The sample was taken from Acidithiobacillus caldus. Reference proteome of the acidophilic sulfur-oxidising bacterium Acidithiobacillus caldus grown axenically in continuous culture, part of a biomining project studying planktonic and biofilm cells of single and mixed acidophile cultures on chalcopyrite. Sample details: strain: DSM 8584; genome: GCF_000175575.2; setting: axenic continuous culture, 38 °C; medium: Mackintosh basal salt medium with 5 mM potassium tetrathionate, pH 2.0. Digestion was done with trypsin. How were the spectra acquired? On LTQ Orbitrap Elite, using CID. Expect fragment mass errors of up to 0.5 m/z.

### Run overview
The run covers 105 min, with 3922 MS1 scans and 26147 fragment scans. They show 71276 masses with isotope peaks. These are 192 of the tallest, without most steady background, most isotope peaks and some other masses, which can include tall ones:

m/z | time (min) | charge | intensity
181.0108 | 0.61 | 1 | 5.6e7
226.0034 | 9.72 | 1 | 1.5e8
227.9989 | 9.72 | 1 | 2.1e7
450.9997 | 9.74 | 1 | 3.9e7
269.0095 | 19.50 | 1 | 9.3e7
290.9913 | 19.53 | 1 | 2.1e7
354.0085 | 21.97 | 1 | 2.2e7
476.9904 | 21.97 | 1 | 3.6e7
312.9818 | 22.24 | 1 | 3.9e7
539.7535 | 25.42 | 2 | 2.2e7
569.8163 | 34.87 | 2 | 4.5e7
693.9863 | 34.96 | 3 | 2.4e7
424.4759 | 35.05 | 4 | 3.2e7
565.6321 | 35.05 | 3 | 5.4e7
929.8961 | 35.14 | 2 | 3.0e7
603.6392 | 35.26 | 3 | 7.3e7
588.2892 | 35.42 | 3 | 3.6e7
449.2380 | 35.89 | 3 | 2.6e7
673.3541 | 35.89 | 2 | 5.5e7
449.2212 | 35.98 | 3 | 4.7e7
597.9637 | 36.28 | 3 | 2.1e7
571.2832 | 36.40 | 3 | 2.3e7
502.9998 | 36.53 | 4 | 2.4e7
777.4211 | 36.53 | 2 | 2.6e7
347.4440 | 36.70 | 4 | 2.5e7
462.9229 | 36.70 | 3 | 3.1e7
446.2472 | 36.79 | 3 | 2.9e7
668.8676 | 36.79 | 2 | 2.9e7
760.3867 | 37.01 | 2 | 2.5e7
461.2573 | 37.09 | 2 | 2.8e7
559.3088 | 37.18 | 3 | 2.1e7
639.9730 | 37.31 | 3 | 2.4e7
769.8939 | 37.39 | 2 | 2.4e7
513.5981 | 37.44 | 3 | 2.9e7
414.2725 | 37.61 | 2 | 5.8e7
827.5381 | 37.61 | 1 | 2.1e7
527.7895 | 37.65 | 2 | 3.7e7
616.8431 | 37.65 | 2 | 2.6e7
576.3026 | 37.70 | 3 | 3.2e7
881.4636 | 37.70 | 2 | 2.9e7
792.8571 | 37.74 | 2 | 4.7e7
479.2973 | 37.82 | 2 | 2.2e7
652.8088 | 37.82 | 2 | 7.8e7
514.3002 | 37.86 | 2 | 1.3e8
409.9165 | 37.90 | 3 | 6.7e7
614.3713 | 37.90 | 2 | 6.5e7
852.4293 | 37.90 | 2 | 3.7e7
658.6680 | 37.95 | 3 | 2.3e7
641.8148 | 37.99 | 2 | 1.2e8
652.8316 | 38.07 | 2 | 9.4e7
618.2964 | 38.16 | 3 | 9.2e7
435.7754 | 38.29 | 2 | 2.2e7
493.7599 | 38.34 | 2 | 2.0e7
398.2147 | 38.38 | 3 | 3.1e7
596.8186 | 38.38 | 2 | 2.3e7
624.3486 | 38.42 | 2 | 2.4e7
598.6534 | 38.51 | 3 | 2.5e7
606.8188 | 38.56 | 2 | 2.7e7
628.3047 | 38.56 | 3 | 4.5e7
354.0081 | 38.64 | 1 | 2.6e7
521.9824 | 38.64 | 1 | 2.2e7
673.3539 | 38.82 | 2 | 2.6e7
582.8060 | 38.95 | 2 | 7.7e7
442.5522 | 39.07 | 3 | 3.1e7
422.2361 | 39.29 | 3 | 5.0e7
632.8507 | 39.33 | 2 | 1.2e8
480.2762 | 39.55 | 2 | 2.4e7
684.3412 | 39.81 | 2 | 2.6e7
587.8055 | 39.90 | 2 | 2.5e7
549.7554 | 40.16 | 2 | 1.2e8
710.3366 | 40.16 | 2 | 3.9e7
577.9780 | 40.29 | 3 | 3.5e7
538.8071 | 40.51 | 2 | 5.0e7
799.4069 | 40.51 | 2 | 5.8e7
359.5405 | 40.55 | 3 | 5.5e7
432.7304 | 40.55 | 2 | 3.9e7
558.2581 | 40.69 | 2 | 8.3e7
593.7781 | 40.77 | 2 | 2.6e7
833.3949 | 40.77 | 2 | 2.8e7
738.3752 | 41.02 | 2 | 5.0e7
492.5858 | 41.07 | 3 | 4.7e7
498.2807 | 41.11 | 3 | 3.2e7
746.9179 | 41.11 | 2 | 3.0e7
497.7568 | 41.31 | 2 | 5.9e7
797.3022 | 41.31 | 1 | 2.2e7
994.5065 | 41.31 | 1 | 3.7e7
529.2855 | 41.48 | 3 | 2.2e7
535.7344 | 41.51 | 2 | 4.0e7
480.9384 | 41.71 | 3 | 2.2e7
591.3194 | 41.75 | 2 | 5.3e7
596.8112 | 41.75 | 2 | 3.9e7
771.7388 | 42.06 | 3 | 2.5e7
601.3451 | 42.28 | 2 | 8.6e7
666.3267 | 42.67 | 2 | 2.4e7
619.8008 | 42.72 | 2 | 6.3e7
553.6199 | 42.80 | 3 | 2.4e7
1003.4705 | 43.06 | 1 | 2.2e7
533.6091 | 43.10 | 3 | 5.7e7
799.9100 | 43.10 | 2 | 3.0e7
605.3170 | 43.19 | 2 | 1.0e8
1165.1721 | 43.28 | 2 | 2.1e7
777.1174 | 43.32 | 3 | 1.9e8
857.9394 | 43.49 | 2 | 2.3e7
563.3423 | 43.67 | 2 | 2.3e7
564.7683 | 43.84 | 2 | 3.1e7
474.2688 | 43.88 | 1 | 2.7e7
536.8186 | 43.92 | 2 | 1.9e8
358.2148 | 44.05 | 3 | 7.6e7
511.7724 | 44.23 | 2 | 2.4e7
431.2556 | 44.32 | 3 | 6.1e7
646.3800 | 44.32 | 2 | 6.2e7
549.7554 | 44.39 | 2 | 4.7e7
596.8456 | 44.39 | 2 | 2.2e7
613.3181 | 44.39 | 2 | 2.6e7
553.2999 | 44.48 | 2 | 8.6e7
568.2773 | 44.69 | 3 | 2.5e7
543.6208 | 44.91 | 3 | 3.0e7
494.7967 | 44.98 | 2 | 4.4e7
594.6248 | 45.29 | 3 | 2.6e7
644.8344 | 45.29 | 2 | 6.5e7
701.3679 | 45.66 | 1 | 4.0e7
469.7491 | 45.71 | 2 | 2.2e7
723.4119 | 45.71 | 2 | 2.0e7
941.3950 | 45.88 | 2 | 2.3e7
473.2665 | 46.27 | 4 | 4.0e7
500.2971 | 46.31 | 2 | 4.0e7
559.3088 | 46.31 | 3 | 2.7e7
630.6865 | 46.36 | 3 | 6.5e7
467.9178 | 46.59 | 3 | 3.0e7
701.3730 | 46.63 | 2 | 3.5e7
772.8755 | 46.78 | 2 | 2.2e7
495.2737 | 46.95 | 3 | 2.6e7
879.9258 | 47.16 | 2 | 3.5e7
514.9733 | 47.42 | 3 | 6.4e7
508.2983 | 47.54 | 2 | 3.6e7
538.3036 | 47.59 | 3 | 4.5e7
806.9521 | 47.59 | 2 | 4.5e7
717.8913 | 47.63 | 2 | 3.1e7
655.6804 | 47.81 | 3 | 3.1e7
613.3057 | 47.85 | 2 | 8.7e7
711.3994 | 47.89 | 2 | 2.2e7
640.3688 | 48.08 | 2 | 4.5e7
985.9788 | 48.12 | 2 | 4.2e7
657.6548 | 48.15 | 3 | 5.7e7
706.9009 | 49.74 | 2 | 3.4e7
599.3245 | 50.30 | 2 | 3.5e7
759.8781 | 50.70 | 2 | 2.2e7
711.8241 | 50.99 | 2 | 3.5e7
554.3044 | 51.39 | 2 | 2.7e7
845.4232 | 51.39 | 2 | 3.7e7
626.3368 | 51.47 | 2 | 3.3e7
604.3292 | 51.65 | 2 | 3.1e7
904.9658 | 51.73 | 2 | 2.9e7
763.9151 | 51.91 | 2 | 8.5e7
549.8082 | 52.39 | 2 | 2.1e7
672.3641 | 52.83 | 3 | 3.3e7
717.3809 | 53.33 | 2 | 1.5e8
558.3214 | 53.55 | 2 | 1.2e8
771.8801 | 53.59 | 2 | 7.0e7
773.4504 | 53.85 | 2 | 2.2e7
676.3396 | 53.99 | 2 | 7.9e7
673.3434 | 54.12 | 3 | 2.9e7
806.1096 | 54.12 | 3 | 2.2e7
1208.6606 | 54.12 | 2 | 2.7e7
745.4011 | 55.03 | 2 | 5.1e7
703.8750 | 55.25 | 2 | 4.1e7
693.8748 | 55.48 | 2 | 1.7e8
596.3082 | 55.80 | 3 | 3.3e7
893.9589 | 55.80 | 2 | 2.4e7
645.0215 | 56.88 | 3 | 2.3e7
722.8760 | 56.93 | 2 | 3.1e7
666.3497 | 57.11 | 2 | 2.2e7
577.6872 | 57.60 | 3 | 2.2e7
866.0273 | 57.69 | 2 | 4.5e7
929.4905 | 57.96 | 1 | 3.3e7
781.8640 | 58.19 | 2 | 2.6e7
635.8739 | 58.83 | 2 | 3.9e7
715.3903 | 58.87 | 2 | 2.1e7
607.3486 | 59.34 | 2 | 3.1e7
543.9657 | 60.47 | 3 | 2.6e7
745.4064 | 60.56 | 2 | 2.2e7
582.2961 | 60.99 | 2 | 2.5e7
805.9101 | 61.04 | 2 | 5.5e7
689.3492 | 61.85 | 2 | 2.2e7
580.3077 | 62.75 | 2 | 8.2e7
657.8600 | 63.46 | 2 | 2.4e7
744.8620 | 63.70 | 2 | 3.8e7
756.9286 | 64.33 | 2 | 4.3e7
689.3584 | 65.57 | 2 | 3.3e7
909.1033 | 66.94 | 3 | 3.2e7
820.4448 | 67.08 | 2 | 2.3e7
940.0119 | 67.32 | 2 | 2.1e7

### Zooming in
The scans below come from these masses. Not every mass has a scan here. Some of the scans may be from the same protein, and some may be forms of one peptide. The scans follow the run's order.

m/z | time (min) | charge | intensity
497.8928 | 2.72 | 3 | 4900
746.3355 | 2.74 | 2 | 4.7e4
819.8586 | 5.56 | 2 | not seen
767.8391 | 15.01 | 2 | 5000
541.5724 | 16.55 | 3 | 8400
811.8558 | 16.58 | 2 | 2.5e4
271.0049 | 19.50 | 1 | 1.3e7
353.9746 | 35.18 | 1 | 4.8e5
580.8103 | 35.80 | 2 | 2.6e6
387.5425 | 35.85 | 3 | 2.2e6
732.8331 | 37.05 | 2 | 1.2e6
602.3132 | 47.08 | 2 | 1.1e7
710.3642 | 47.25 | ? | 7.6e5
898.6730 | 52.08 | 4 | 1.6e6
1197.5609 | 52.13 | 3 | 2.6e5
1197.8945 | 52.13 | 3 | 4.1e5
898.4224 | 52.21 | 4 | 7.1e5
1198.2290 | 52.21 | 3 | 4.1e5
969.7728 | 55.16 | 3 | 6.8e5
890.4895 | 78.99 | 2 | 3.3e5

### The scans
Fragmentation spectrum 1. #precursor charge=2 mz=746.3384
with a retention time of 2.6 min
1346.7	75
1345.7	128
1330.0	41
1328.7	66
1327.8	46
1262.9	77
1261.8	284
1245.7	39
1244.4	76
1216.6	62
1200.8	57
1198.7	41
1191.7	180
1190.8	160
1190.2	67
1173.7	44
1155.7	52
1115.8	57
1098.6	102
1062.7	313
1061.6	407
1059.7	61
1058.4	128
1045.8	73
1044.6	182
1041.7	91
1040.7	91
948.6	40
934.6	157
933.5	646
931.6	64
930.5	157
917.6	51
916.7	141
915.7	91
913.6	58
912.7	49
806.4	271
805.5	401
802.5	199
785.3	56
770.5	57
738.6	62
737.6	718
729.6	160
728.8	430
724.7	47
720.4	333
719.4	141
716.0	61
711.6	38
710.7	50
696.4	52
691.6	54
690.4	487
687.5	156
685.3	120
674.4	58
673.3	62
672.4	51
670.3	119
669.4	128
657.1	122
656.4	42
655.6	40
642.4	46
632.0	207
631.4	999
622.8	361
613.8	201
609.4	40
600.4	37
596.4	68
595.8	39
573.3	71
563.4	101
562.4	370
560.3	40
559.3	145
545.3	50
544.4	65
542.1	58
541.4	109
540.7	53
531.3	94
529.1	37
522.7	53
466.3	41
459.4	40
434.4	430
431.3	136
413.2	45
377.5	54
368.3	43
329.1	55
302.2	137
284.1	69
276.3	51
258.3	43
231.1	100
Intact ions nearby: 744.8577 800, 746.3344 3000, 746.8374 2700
Assigned peaks:
  276.3 y2
  434.4 y4
  562.4 y5
  690.4 y6
  805.5 y7
  933.5 y8
  1061.6 y9
  1190.8 y10
  1261.8 y11
  631.4 y11++
  231.1 b2
  302.2 b3
  431.3 b4
  559.3 b5
  687.5 b6
  802.5 b7
  930.5 b8
  1058.4 b9
  1216.6 b11
  1345.7 b12
  258.3 y2-H2O
  544.4 y5-H2O
  672.4 y6-H2O
  1044.6 y9-NH3
  1173.7 y10-NH3
  284.1 b3-H2O
  413.2 b4-H2O
  541.4 b5-H2O
  669.4 b6-H2O
  1098.6 b10-NH3
  1198.7 b11-H2O
  1327.8 b12-H2O
  1328.7 b12-NH3
  531.3 a5 or y9++
  737.6 precursor-H2O++
  560.3 b5 isotope
  563.4 y5 isotope
  806.4 y7 isotope
  931.6 b8 isotope
  934.6 y8 isotope
  1045.8 y9-NH3 isotope
  1062.7 y9 isotope
  1262.9 y11 isotope
  1346.7 b12 isotope
Interpretation: TEAEQQDQQGTEK
Match confidence: 99%
From: Protein GrpE (grpE, A0A1E7YX74)

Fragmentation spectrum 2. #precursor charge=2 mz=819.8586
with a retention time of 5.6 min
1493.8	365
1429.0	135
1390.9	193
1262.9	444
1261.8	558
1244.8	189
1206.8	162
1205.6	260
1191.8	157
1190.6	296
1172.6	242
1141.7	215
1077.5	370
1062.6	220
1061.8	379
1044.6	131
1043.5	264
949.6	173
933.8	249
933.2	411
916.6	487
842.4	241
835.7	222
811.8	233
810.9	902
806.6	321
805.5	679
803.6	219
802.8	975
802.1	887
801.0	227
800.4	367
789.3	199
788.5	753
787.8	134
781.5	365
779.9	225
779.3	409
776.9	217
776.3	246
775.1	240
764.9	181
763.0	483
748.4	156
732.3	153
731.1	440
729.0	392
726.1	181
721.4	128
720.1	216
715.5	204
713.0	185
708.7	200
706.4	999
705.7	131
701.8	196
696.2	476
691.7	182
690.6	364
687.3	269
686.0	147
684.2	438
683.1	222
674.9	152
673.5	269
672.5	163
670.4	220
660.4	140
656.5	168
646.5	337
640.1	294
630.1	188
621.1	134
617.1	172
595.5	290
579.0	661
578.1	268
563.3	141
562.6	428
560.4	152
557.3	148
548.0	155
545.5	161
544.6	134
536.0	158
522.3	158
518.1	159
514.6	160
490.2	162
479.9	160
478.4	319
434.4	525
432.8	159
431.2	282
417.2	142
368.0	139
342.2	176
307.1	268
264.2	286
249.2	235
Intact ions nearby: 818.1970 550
Relative to scan 1, the neutral mass is about 147.04 Da heavier. Recurring here: scan 1's y4, y5, y6, y7, y9, y10 and y11. Moved by the same mass: that scan's b5 to 706.4 (b6 here), b7 to 949.6 (b8 here), b8 to 1077.5 (b9 here), b9 to 1205.6 (b10 here).
Assigned peaks:
  434.4 y4
  562.6 y5
  690.6 y6
  805.5 y7
  1061.8 y9
  1190.6 y10
  1261.8 y11
  1390.9 y12
  696.2 y12++
  249.2 b2
  706.4 b6
  949.6 b8
  1077.5 b9
  1205.6 b10
  545.5 y5-NH3
  672.5 y6-H2O
  673.5 y6-NH3
  431.2 b4-H2O
  560.4 b5-H2O
  810.9 precursor-H2O++
  691.7 y6 isotope
  806.6 y7 isotope
  1062.6 y9 isotope
  1191.8 y10 isotope
  1206.8 b10 isotope
  1262.9 y11 isotope
Interpretation: M(ox)TEAEQQDQQGTEK
Match confidence: 90%
From: Protein GrpE (grpE, A0A1E7YX74)

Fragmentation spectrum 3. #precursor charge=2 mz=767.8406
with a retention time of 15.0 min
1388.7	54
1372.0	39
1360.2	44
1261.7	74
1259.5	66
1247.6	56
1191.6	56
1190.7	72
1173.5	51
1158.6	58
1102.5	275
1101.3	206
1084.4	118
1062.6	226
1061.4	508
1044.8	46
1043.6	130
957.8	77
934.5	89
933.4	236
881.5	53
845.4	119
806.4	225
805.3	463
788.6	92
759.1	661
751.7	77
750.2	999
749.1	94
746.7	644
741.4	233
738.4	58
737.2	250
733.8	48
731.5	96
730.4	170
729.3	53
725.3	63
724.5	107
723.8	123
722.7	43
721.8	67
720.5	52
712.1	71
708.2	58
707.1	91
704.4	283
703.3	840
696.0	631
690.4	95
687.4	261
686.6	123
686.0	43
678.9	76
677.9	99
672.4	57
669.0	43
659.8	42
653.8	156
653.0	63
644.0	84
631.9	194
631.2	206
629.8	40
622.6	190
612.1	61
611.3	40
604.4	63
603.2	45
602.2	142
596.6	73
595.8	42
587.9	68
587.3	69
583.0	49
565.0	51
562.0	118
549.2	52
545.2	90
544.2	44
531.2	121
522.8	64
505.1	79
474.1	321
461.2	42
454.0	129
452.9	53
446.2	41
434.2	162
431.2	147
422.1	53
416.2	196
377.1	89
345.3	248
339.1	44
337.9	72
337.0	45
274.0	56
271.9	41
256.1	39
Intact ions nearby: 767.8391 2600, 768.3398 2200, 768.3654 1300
Compared with scan 1, this peptide measures about 43.00 Da heavier. The peaks in common include scan 1's y4, y5, y6, y7, y8, y9 and y11++. Shifted by that mass: that scan's b2 to 274.0, b3 to 345.3, b4 to 474.1, b5 to 602.2, b6 to 730.4.
Assigned peaks:
  377.1 y3
  434.2 y4
  562.0 y5
  690.4 y6
  805.3 y7
  933.4 y8
  1061.4 y9
  531.2 y9++
  595.8 y10++
  631.2 y11++
  696.0 y12++
  274.0 b2
  345.3 b3
  474.1 b4
  602.2 b5
  730.4 b6
  845.4 b7
  1101.3 b9
  1259.5 b11
  416.2 y4-H2O
  544.2 y5-H2O
  545.2 y5-NH3
  672.4 y6-H2O
  1173.5 y10-NH3
  256.1 b2-H2O
  712.1 b6-H2O
  1084.4 b9-NH3
  446.2 a4
  759.1 precursor-H2O++
  603.2 b5 isotope
  731.5 b6 isotope
  806.4 y7 isotope
  934.5 y8 isotope
  1062.6 y9 isotope
Interpretation: (carb)-TEAEQQDQQGTEK
Match confidence: 90%
From: Protein GrpE (grpE, A0A1E7YX74)

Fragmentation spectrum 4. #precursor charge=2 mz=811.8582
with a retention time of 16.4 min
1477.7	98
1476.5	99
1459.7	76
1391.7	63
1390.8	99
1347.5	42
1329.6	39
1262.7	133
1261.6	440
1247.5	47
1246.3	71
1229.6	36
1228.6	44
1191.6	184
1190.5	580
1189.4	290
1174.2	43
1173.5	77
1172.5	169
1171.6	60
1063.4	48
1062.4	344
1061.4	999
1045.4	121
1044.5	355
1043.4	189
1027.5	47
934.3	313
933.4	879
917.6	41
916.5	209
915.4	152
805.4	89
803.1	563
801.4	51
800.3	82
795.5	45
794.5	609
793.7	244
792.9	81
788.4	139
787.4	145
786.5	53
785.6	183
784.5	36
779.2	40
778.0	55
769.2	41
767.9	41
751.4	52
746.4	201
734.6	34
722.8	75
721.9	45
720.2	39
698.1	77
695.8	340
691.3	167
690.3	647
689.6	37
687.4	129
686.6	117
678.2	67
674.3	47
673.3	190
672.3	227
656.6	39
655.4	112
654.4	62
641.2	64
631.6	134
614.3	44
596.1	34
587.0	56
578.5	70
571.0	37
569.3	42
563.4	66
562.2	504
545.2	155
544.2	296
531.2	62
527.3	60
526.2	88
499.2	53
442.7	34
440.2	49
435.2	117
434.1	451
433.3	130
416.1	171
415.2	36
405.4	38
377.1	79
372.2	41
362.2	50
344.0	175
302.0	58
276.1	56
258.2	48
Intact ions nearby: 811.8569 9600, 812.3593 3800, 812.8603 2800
Compared with scan 2, this peptide measures about 16.00 Da lighter. Recurring here: that scan's y4, y7, y9, y10, y11, y12 and y12++. Moved by the same mass: that scan's b10 to 1189.4.
Assigned peaks:
  276.1 y2
  377.1 y3
  434.1 y4
  805.4 y7
  933.4 y8
  1061.4 y9
  1190.5 y10
  1261.6 y11
  631.6 y11++
  1390.8 y12
  695.8 y12++
  746.4 y13++
  362.2 b3
  433.3 b4
  1189.4 b10
  1246.3 b11
  1347.5 b12
  1476.5 b13
  258.2 y2-H2O
  787.4 y7-H2O
  915.4 y8-H2O
  344.0 b3-H2O
  415.2 b4-H2O
  800.3 b7-H2O
  1043.4 b9-H2O
  1228.6 b11-H2O
  1329.6 b12-H2O
  416.1 b4-NH3 or y4-H2O
  544.2 b5-H2O or y5-H2O
  562.2 y5 or b5
  672.3 y6-H2O or b6-H2O
  690.3 y6 or b6
  1044.5 y9-NH3 or b9-NH3
  1172.5 y10-H2O or b10-NH3
  803.1 precursor-H2O++
  435.2 y4 isotope
  934.3 y8 isotope
  1062.4 y9 isotope
  1191.6 y10 isotope
  1262.7 y11 isotope
  1391.7 y12 isotope
Interpretation: MTEAEQQDQQGTEK
Match confidence: 99%
From: Protein GrpE (grpE, A0A1E7YX74)

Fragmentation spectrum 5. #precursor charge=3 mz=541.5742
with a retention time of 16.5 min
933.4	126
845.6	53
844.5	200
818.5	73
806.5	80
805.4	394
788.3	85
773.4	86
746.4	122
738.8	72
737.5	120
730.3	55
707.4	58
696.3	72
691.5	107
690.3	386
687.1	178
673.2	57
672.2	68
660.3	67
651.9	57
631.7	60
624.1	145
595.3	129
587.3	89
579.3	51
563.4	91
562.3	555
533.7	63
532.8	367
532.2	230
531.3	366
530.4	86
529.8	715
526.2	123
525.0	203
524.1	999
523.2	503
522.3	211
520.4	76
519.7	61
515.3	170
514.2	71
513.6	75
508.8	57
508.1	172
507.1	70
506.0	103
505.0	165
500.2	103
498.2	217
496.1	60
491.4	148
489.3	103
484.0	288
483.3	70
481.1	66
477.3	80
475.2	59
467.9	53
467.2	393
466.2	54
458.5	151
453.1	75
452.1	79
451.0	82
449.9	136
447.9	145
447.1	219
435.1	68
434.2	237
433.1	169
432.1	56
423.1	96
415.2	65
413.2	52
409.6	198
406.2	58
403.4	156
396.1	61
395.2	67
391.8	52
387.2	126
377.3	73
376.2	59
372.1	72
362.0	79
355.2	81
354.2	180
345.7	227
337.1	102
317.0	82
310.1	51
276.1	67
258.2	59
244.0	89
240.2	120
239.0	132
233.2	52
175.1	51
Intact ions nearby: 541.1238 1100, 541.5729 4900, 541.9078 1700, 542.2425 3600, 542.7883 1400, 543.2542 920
The same neutral mass as scan 4, at another charge and at about the same time. The peaks in common include that scan's b4, y2, y3, y4, y7 and y13++.
Assigned peaks:
  276.1 y2
  377.3 y3
  434.2 y4
  562.3 y5
  690.3 y6
  805.4 y7
  403.4 y7++
  746.4 y13++
  233.2 b2
  433.1 b4
  818.5 b7
  409.6 b7++
  595.3 b10++
  788.3 y7-NH3
  415.2 b4-H2O
  345.7 y6++ or b6++
  467.2 y8++ or b8++
  522.3 b9-H2O++ or y9-H2O++
  531.3 y9++ or b9++
  933.4 y8 or b8
  435.1 y4 isotope
  563.4 y5 isotope
  691.5 y6 isotope
  806.5 y7 isotope
Interpretation: MTEAEQQDQQGTEK
Match confidence: 99%
From: Protein GrpE (grpE, A0A1E7YX74)

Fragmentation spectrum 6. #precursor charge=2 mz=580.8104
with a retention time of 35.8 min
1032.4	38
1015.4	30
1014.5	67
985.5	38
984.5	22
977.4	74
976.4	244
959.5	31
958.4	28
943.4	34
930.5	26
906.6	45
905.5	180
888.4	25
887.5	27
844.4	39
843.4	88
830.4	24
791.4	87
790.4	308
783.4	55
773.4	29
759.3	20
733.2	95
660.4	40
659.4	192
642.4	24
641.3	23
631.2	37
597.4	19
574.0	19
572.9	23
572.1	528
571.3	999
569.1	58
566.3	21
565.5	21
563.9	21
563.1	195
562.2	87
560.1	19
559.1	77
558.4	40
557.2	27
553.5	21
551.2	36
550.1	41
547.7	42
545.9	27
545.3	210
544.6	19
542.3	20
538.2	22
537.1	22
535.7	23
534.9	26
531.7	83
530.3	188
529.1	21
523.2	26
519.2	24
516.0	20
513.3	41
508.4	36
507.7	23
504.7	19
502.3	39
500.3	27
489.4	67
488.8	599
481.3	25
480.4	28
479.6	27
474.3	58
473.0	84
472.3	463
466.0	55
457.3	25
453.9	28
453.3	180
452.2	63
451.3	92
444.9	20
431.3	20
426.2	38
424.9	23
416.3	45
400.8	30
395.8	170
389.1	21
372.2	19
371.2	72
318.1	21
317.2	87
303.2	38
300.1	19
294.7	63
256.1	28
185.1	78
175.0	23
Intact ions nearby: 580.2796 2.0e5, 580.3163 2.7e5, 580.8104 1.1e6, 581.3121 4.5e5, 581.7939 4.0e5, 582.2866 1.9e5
Assigned peaks:
  303.2 y2
  416.3 y3
  530.3 y4
  659.4 y5
  790.4 y6
  395.8 y6++
  905.5 y7
  453.3 y7++
  976.4 y8
  488.8 y8++
  545.3 y9++
  185.1 b2
  256.1 b3
  371.2 b4
  502.3 b5
  631.2 b6
  1014.5 b9
  513.3 y4-NH3
  773.4 y6-NH3
  887.5 y7-H2O
  958.4 y8-H2O
  959.5 y8-NH3
  372.2 b4 isotope
  660.4 y5 isotope
  791.4 y6 isotope
  906.6 y7 isotope
  977.4 y8 isotope
  1015.4 b9 isotope
Interpretation: ALADMENLRK
Match confidence: 99%
From: Protein GrpE (grpE, A0A1E7YX74)

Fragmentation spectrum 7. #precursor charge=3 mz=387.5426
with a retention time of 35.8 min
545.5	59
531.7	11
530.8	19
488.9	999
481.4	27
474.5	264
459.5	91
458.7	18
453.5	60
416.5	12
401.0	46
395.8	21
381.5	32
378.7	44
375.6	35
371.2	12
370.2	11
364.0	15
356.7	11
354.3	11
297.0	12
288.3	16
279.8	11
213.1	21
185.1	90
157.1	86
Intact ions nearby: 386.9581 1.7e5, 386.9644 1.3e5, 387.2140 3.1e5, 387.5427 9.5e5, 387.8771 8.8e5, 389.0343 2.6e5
Same neutral mass as scan 6, at another charge and at about the same time. Shared peaks include scan 6's b2, y6++, y7++, y8++ and y9++.
Assigned peaks:
  395.8 y6++
  453.5 y7++
  488.9 y8++
  545.5 y9++
  185.1 b2
  157.1 a2
Interpretation: ALADMENLRK
Match confidence: 99%
From: Protein GrpE (grpE, A0A1E7YX74)

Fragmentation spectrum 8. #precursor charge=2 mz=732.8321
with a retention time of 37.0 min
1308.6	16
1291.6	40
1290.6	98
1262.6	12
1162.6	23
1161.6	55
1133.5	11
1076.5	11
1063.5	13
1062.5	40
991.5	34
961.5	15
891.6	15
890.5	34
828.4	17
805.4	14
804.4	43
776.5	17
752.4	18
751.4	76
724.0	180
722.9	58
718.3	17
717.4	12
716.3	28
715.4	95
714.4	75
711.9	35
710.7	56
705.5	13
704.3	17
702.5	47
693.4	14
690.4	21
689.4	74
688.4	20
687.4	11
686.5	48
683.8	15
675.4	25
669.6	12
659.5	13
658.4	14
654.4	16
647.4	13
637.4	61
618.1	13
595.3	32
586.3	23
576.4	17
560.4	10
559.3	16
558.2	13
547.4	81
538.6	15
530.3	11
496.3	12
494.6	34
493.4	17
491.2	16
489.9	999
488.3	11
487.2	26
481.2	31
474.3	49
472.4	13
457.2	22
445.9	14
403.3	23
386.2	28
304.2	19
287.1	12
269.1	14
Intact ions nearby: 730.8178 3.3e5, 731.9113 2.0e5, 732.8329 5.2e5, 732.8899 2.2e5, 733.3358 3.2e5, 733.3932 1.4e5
Assigned peaks:
  403.3 y3
  474.3 y4
  637.4 y5
  751.4 y6
  489.9 y8++
  547.4 y9++
  487.2 b4
  714.4 b6
  991.5 b8
  1062.5 b9
  1161.6 b10
  1290.6 b11
  386.2 y3-NH3
  457.2 y4-NH3
  890.5 y7-NH3
  724.0 precursor-H2O++
  488.3 b4 isotope
  752.4 y6 isotope
  891.6 y7-NH3 isotope
  1063.5 b9 isotope
  1162.6 b10 isotope
  1291.6 b11 isotope
Interpretation: (pyro)-QMEDARNYAVER
Match confidence: 99%
From: Protein GrpE (grpE, A0A1E7YX74)

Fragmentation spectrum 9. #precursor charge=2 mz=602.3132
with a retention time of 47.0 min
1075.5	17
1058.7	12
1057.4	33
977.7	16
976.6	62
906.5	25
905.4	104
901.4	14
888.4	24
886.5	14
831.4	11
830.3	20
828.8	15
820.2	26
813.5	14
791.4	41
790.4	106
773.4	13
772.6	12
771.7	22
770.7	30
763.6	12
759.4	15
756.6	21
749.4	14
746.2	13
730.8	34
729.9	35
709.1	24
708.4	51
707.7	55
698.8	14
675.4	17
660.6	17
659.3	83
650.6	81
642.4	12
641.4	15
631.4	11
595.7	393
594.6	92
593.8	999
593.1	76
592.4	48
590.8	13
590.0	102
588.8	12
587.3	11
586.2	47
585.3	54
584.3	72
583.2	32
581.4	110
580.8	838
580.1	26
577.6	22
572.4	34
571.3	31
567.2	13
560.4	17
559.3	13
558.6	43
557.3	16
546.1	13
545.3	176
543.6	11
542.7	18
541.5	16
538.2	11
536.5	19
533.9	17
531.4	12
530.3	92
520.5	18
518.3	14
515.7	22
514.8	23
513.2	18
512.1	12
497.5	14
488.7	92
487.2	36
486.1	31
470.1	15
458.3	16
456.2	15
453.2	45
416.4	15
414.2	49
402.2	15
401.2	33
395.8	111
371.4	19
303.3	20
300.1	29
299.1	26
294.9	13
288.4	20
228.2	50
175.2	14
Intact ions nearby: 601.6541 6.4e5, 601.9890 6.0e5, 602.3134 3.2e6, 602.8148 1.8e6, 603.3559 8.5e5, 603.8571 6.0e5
Against scan 6, this peptide measures about 43.01 Da heavier. The peaks in common include scan 6's y4, y5, y6, y6++, y7, y7++, y8 and y8++. Shifted by that mass: scan 6's b2 to 228.2, b3 to 299.1, b4 to 414.2, b5 to 545.3, b9 to 1057.4.
Assigned peaks:
  530.3 y4
  659.3 y5
  790.4 y6
  395.8 y6++
  905.4 y7
  453.2 y7++
  976.6 y8
  488.7 y8++
  228.2 b2
  299.1 b3
  414.2 b4
  545.3 b5
  1057.4 b9
  888.4 y7-NH3
  593.8 precursor-H2O++
  531.4 y4 isotope
  791.4 y6 isotope
  906.5 y7 isotope
  977.7 y8 isotope
Interpretation: (carb)-ALADMENLRK
Match confidence: 85%
From: Protein GrpE (grpE, A0A1E7YX74)

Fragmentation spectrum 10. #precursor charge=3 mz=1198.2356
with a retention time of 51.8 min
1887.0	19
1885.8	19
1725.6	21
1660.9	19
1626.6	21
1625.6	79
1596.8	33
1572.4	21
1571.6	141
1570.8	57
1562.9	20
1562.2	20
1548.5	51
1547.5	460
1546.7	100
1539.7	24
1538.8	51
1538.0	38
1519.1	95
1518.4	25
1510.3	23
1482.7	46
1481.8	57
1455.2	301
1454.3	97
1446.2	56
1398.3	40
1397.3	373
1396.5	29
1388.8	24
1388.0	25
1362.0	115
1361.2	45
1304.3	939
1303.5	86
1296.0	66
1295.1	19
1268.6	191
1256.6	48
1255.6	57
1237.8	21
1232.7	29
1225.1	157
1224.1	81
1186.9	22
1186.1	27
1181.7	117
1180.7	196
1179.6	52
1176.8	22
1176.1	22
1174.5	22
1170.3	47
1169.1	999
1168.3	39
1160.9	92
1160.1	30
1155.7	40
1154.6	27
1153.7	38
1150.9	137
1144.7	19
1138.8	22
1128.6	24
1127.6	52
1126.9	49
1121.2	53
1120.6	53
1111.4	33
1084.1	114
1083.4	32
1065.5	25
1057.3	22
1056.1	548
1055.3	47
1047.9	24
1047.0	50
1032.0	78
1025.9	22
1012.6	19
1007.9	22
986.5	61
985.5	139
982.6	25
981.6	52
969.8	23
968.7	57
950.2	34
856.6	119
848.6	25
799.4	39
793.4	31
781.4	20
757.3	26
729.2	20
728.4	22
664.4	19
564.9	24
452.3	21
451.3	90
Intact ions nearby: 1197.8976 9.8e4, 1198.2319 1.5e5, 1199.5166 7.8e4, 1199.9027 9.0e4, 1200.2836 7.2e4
Assigned peaks:
  451.3 y3
  1056.1 y16++
  1120.6 y17++
  1169.1 y18++
  1268.6 y20++
  1304.3 y21++
  1362.0 y22++
  1397.3 y23++
  1519.1 y25++
  1547.5 y26++
  1596.8 y27++
  1084.1 y28+++
  1725.6 y30++
  1150.9 y30+++
  799.4 b9
  985.5 b11
  1127.6 b13
  1255.6 b14
  1481.8 b16
  1232.7 b24++
  1571.6 b29++
  452.3 y3 isotope
  986.5 b11 isotope
  1256.6 b14 isotope
  1482.7 b16 isotope
Interpretation: AAAEGVGKDADAAQPEPNWQEQAEQYRN(deam)DYLR at M+1
Match confidence: 50%
Other possibilities: AAAEGVGKDADAAQPEPN(deam)WQEQAEQYRNDYLR at M+1 (15%); AAAEGVGKDADAAQPEPNWQEQAEQ(deam)YRNDYLR at M+1 (15%); AAAEGVGKDADAAQPEPNWQEQ(deam)AEQYRNDYLR at M+1 (5%)
From: Protein GrpE (grpE, A0A1E7YX74)

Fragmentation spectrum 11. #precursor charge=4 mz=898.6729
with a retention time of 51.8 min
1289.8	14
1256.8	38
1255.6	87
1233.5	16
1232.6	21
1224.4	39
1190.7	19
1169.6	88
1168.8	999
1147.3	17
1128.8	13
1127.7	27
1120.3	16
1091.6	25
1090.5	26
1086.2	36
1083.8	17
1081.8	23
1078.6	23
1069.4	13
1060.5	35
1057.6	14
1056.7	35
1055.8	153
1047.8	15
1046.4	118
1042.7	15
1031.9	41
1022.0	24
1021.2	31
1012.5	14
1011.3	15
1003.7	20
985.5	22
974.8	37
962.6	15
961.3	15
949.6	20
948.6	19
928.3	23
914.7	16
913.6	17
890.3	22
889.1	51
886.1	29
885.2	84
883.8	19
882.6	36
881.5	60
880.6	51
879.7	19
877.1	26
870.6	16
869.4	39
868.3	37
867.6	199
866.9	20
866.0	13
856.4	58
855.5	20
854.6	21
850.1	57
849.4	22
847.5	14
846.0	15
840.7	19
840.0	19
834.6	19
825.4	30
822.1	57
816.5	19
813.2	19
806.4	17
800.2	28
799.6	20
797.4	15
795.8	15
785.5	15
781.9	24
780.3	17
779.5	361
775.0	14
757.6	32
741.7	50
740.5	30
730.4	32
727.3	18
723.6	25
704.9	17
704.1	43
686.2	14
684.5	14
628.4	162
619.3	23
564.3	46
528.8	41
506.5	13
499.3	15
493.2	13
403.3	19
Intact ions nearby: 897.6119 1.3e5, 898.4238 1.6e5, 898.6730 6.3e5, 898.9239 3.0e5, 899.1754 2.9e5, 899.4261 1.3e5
Assigned peaks:
  1055.8 y16++
  1168.8 y18++
  779.5 y18+++
  985.5 b11
  1255.6 b14
  628.4 b14++
  1046.4 y16-H2O++
Interpretation: AAAEGVGKDADAAQPEPNWQEQAEQYRNDYLR at M+1
Match confidence: 90%
From: Protein GrpE (grpE, A0A1E7YX74)

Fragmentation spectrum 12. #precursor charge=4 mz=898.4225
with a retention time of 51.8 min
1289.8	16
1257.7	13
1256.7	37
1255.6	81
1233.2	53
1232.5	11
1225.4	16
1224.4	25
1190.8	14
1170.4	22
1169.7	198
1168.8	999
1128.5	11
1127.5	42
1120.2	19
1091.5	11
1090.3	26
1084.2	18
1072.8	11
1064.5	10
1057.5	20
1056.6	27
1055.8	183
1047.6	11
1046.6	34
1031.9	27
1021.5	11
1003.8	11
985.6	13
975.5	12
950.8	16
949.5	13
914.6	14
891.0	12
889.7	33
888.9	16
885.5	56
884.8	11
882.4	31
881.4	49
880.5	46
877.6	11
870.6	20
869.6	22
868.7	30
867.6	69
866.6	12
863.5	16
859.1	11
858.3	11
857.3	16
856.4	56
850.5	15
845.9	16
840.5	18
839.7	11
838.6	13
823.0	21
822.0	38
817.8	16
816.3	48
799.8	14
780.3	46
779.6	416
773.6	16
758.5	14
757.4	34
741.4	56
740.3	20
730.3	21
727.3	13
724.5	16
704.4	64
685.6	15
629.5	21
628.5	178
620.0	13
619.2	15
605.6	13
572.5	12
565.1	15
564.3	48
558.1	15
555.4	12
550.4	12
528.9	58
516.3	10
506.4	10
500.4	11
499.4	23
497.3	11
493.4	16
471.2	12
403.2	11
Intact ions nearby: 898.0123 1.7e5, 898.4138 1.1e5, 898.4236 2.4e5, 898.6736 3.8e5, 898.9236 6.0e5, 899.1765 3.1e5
Assigned peaks:
  1055.8 y16++
  1168.8 y18++
  779.6 y18+++
  499.4 b6
  528.9 b12++
  1255.6 b14
  628.5 b14++
Interpretation: AAAEGVGKDADAAQPEPNWQEQAEQYRNDYLR
Match confidence: 99%
From: Protein GrpE (grpE, A0A1E7YX74)

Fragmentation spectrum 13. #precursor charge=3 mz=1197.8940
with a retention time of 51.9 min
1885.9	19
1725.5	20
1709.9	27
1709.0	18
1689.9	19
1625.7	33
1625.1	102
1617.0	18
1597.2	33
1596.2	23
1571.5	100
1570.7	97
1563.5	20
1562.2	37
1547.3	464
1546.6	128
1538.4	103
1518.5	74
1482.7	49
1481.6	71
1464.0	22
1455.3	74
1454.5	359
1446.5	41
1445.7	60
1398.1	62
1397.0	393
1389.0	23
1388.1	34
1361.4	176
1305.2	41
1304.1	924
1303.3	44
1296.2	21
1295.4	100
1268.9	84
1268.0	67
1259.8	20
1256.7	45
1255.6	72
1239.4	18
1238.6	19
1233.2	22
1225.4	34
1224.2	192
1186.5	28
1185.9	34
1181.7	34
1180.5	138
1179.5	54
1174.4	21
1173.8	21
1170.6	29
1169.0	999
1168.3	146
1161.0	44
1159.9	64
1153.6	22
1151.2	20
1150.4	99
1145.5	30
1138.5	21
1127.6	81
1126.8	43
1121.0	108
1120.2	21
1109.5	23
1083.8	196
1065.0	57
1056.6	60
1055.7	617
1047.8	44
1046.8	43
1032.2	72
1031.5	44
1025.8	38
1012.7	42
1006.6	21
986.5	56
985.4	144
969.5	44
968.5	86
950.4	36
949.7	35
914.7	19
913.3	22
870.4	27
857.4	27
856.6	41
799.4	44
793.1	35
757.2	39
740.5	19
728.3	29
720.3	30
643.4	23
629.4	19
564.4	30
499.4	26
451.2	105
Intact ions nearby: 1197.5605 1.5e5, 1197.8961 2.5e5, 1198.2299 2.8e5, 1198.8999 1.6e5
Assigned peaks:
  451.2 y3
  1055.7 y16++
  1268.9 y20++
  1304.1 y21++
  1361.4 y22++
  1397.0 y23++
  1454.5 y24++
  1547.3 y26++
  1625.1 y28++
  1083.8 y28+++
  499.4 b6
  799.4 b9
  870.4 b10
  985.4 b11
  1255.6 b14
  1481.6 b16
  1538.4 y26-H2O++
  968.5 b11-NH3
  1121.0 y17++ or y29-H2O+++
  1127.6 y8 or b13
  1168.3 b23++ or y31-H2O+++
  1224.2 b24-H2O++ or y19-H2O++
  1295.4 y21-H2O++ or y21-NH3++
  969.5 b11-NH3 isotope
  986.5 b11 isotope
  1482.7 b16 isotope
Interpretation: AAAEGVGKDADAAQPEPNWQ(deam)EQAEQYRNDYLR
Match confidence: 45%
Other possibilities: AAAEGVGKDADAAQPEPNWQEQAEQYRN(deam)DYLR (25%); AAAEGVGKDADAAQPEPNWQEQAEQ(deam)YRNDYLR (15%); AAAEGVGKDADAAQPEPNWQEQ(deam)AEQYRNDYLR (5%)
From: Protein GrpE (grpE, A0A1E7YX74)

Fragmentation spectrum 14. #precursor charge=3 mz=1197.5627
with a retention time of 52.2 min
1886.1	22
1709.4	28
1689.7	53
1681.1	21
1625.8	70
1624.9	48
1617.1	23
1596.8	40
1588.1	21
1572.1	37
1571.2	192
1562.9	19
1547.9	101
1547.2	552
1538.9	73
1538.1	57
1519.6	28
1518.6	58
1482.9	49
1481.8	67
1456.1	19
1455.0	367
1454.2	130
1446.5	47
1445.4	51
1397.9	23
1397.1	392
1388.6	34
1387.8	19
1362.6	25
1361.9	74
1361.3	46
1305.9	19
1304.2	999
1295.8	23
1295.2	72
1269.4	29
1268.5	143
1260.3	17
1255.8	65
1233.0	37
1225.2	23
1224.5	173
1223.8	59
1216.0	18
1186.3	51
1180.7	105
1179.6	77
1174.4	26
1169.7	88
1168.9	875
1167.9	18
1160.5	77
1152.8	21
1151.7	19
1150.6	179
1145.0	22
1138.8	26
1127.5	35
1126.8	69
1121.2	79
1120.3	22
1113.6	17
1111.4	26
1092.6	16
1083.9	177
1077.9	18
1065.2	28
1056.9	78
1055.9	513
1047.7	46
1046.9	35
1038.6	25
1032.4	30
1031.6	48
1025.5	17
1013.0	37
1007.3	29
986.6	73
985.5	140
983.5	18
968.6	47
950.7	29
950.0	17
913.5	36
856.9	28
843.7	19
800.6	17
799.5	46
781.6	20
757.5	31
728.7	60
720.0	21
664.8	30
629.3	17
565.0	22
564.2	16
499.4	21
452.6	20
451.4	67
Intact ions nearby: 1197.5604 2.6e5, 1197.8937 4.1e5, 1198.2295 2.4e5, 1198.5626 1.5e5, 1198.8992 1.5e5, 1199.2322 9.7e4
The same neutral mass as scan 12, at another charge and at about the same time. The peaks in common include scan 12's b6, y16++ and y18++.
Assigned peaks:
  451.4 y3
  1055.9 y16++
  1120.3 y17++
  1168.9 y18++
  1268.5 y20++
  1361.3 y22++
  1397.1 y23++
  1454.2 y24++
  1624.9 y28++
  1083.9 y28+++
  1150.6 y30+++
  499.4 b6
  799.5 b9
  985.5 b11
  1481.8 b16
  1224.5 b24-NH3++ or y19-NH3++
  800.6 b9 isotope
  986.6 b11 isotope
  1482.9 b16 isotope
Interpretation: AAAEGVGKDADAAQPEPNWQEQAEQYRNDYLR
Match confidence: 99%
From: Protein GrpE (grpE, A0A1E7YX74)

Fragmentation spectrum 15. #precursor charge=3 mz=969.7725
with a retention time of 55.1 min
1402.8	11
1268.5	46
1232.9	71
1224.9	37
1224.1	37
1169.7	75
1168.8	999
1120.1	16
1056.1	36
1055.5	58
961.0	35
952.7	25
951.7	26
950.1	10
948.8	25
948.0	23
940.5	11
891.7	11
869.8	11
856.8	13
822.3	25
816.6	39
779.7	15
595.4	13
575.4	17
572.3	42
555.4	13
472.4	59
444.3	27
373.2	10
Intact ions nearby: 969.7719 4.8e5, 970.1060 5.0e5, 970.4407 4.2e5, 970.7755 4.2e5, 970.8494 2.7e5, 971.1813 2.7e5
Relative to scan 12, the neutral mass is about 683.37 Da lighter. Recurring here: scan 12's y16++ and y18++. Moved by the same mass: that scan's b14 to 572.3 (b6 here).
Assigned peaks:
  1055.5 y16++
  1168.8 y18++
  1232.9 y19++
  822.3 y19+++
  1268.5 y20++
  444.3 b5
  572.3 b6
Interpretation: DADAAQPEPNWQEQAEQYRNDYLR
Match confidence: 90%
From: Protein GrpE (grpE, A0A1E7YX74)

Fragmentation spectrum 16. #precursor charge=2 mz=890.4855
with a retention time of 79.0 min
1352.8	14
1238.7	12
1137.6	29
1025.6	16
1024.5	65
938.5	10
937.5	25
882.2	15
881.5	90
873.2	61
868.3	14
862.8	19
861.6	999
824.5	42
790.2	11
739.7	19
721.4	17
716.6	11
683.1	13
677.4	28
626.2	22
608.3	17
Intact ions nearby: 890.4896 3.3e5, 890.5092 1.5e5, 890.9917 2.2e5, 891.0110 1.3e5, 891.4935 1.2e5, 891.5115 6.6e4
Assigned peaks:
  677.4 y6
  824.5 y7
  937.5 y8
  1024.5 y9
  1137.6 y10
  626.2 b6-NH3
  881.5 precursor-H2O++
  1025.6 y9 isotope
Interpretation: QGLENTLSLFFQALAK
Match confidence: 90%
From: Protein GrpE (grpE, A0A1E7YX74)

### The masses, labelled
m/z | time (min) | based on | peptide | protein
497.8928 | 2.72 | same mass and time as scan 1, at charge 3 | TEAEQQDQQGTEK | grpE
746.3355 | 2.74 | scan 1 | TEAEQQDQQGTEK | grpE
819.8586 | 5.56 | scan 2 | M(ox)TEAEQQDQQGTEK | grpE
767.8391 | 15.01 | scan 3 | (carb)-TEAEQQDQQGTEK | grpE
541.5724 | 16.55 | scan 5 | MTEAEQQDQQGTEK | grpE
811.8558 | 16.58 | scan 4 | MTEAEQQDQQGTEK | grpE
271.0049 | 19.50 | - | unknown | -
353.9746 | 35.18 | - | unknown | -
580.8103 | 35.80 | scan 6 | ALADMENLRK | grpE
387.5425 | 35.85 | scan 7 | ALADMENLRK | grpE
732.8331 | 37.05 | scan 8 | (pyro)-QMEDARNYAVER | grpE
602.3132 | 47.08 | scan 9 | (carb)-ALADMENLRK | grpE
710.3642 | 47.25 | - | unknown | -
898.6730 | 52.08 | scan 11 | AAAEGVGKDADAAQPEPNWQEQAEQYRNDYLR at M+1 | grpE
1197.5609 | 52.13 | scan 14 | AAAEGVGKDADAAQPEPNWQEQAEQYRNDYLR | grpE
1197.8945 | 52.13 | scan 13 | AAAEGVGKDADAAQPEPNWQ(deam)EQAEQYRNDYLR (site uncertain) | grpE
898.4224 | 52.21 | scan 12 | AAAEGVGKDADAAQPEPNWQEQAEQYRNDYLR | grpE
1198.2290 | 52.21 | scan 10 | AAAEGVGKDADAAQPEPNWQEQAEQYRN(deam)DYLR at M+1 (uncertain) | grpE
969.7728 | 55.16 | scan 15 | DADAAQPEPNWQEQAEQYRNDYLR | grpE
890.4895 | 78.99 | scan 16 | QGLENTLSLFFQALAK | grpE

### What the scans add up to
- Scans 1, 2, 3, 4, 5, 6, 7, 8, 9, 10, 11, 12, 13, 14, 15 and 16: 7 peptides of Protein GrpE (grpE, A0A1E7YX74). These scans cover residues 1-56, 61-72 and 103-118 of its 192 residues.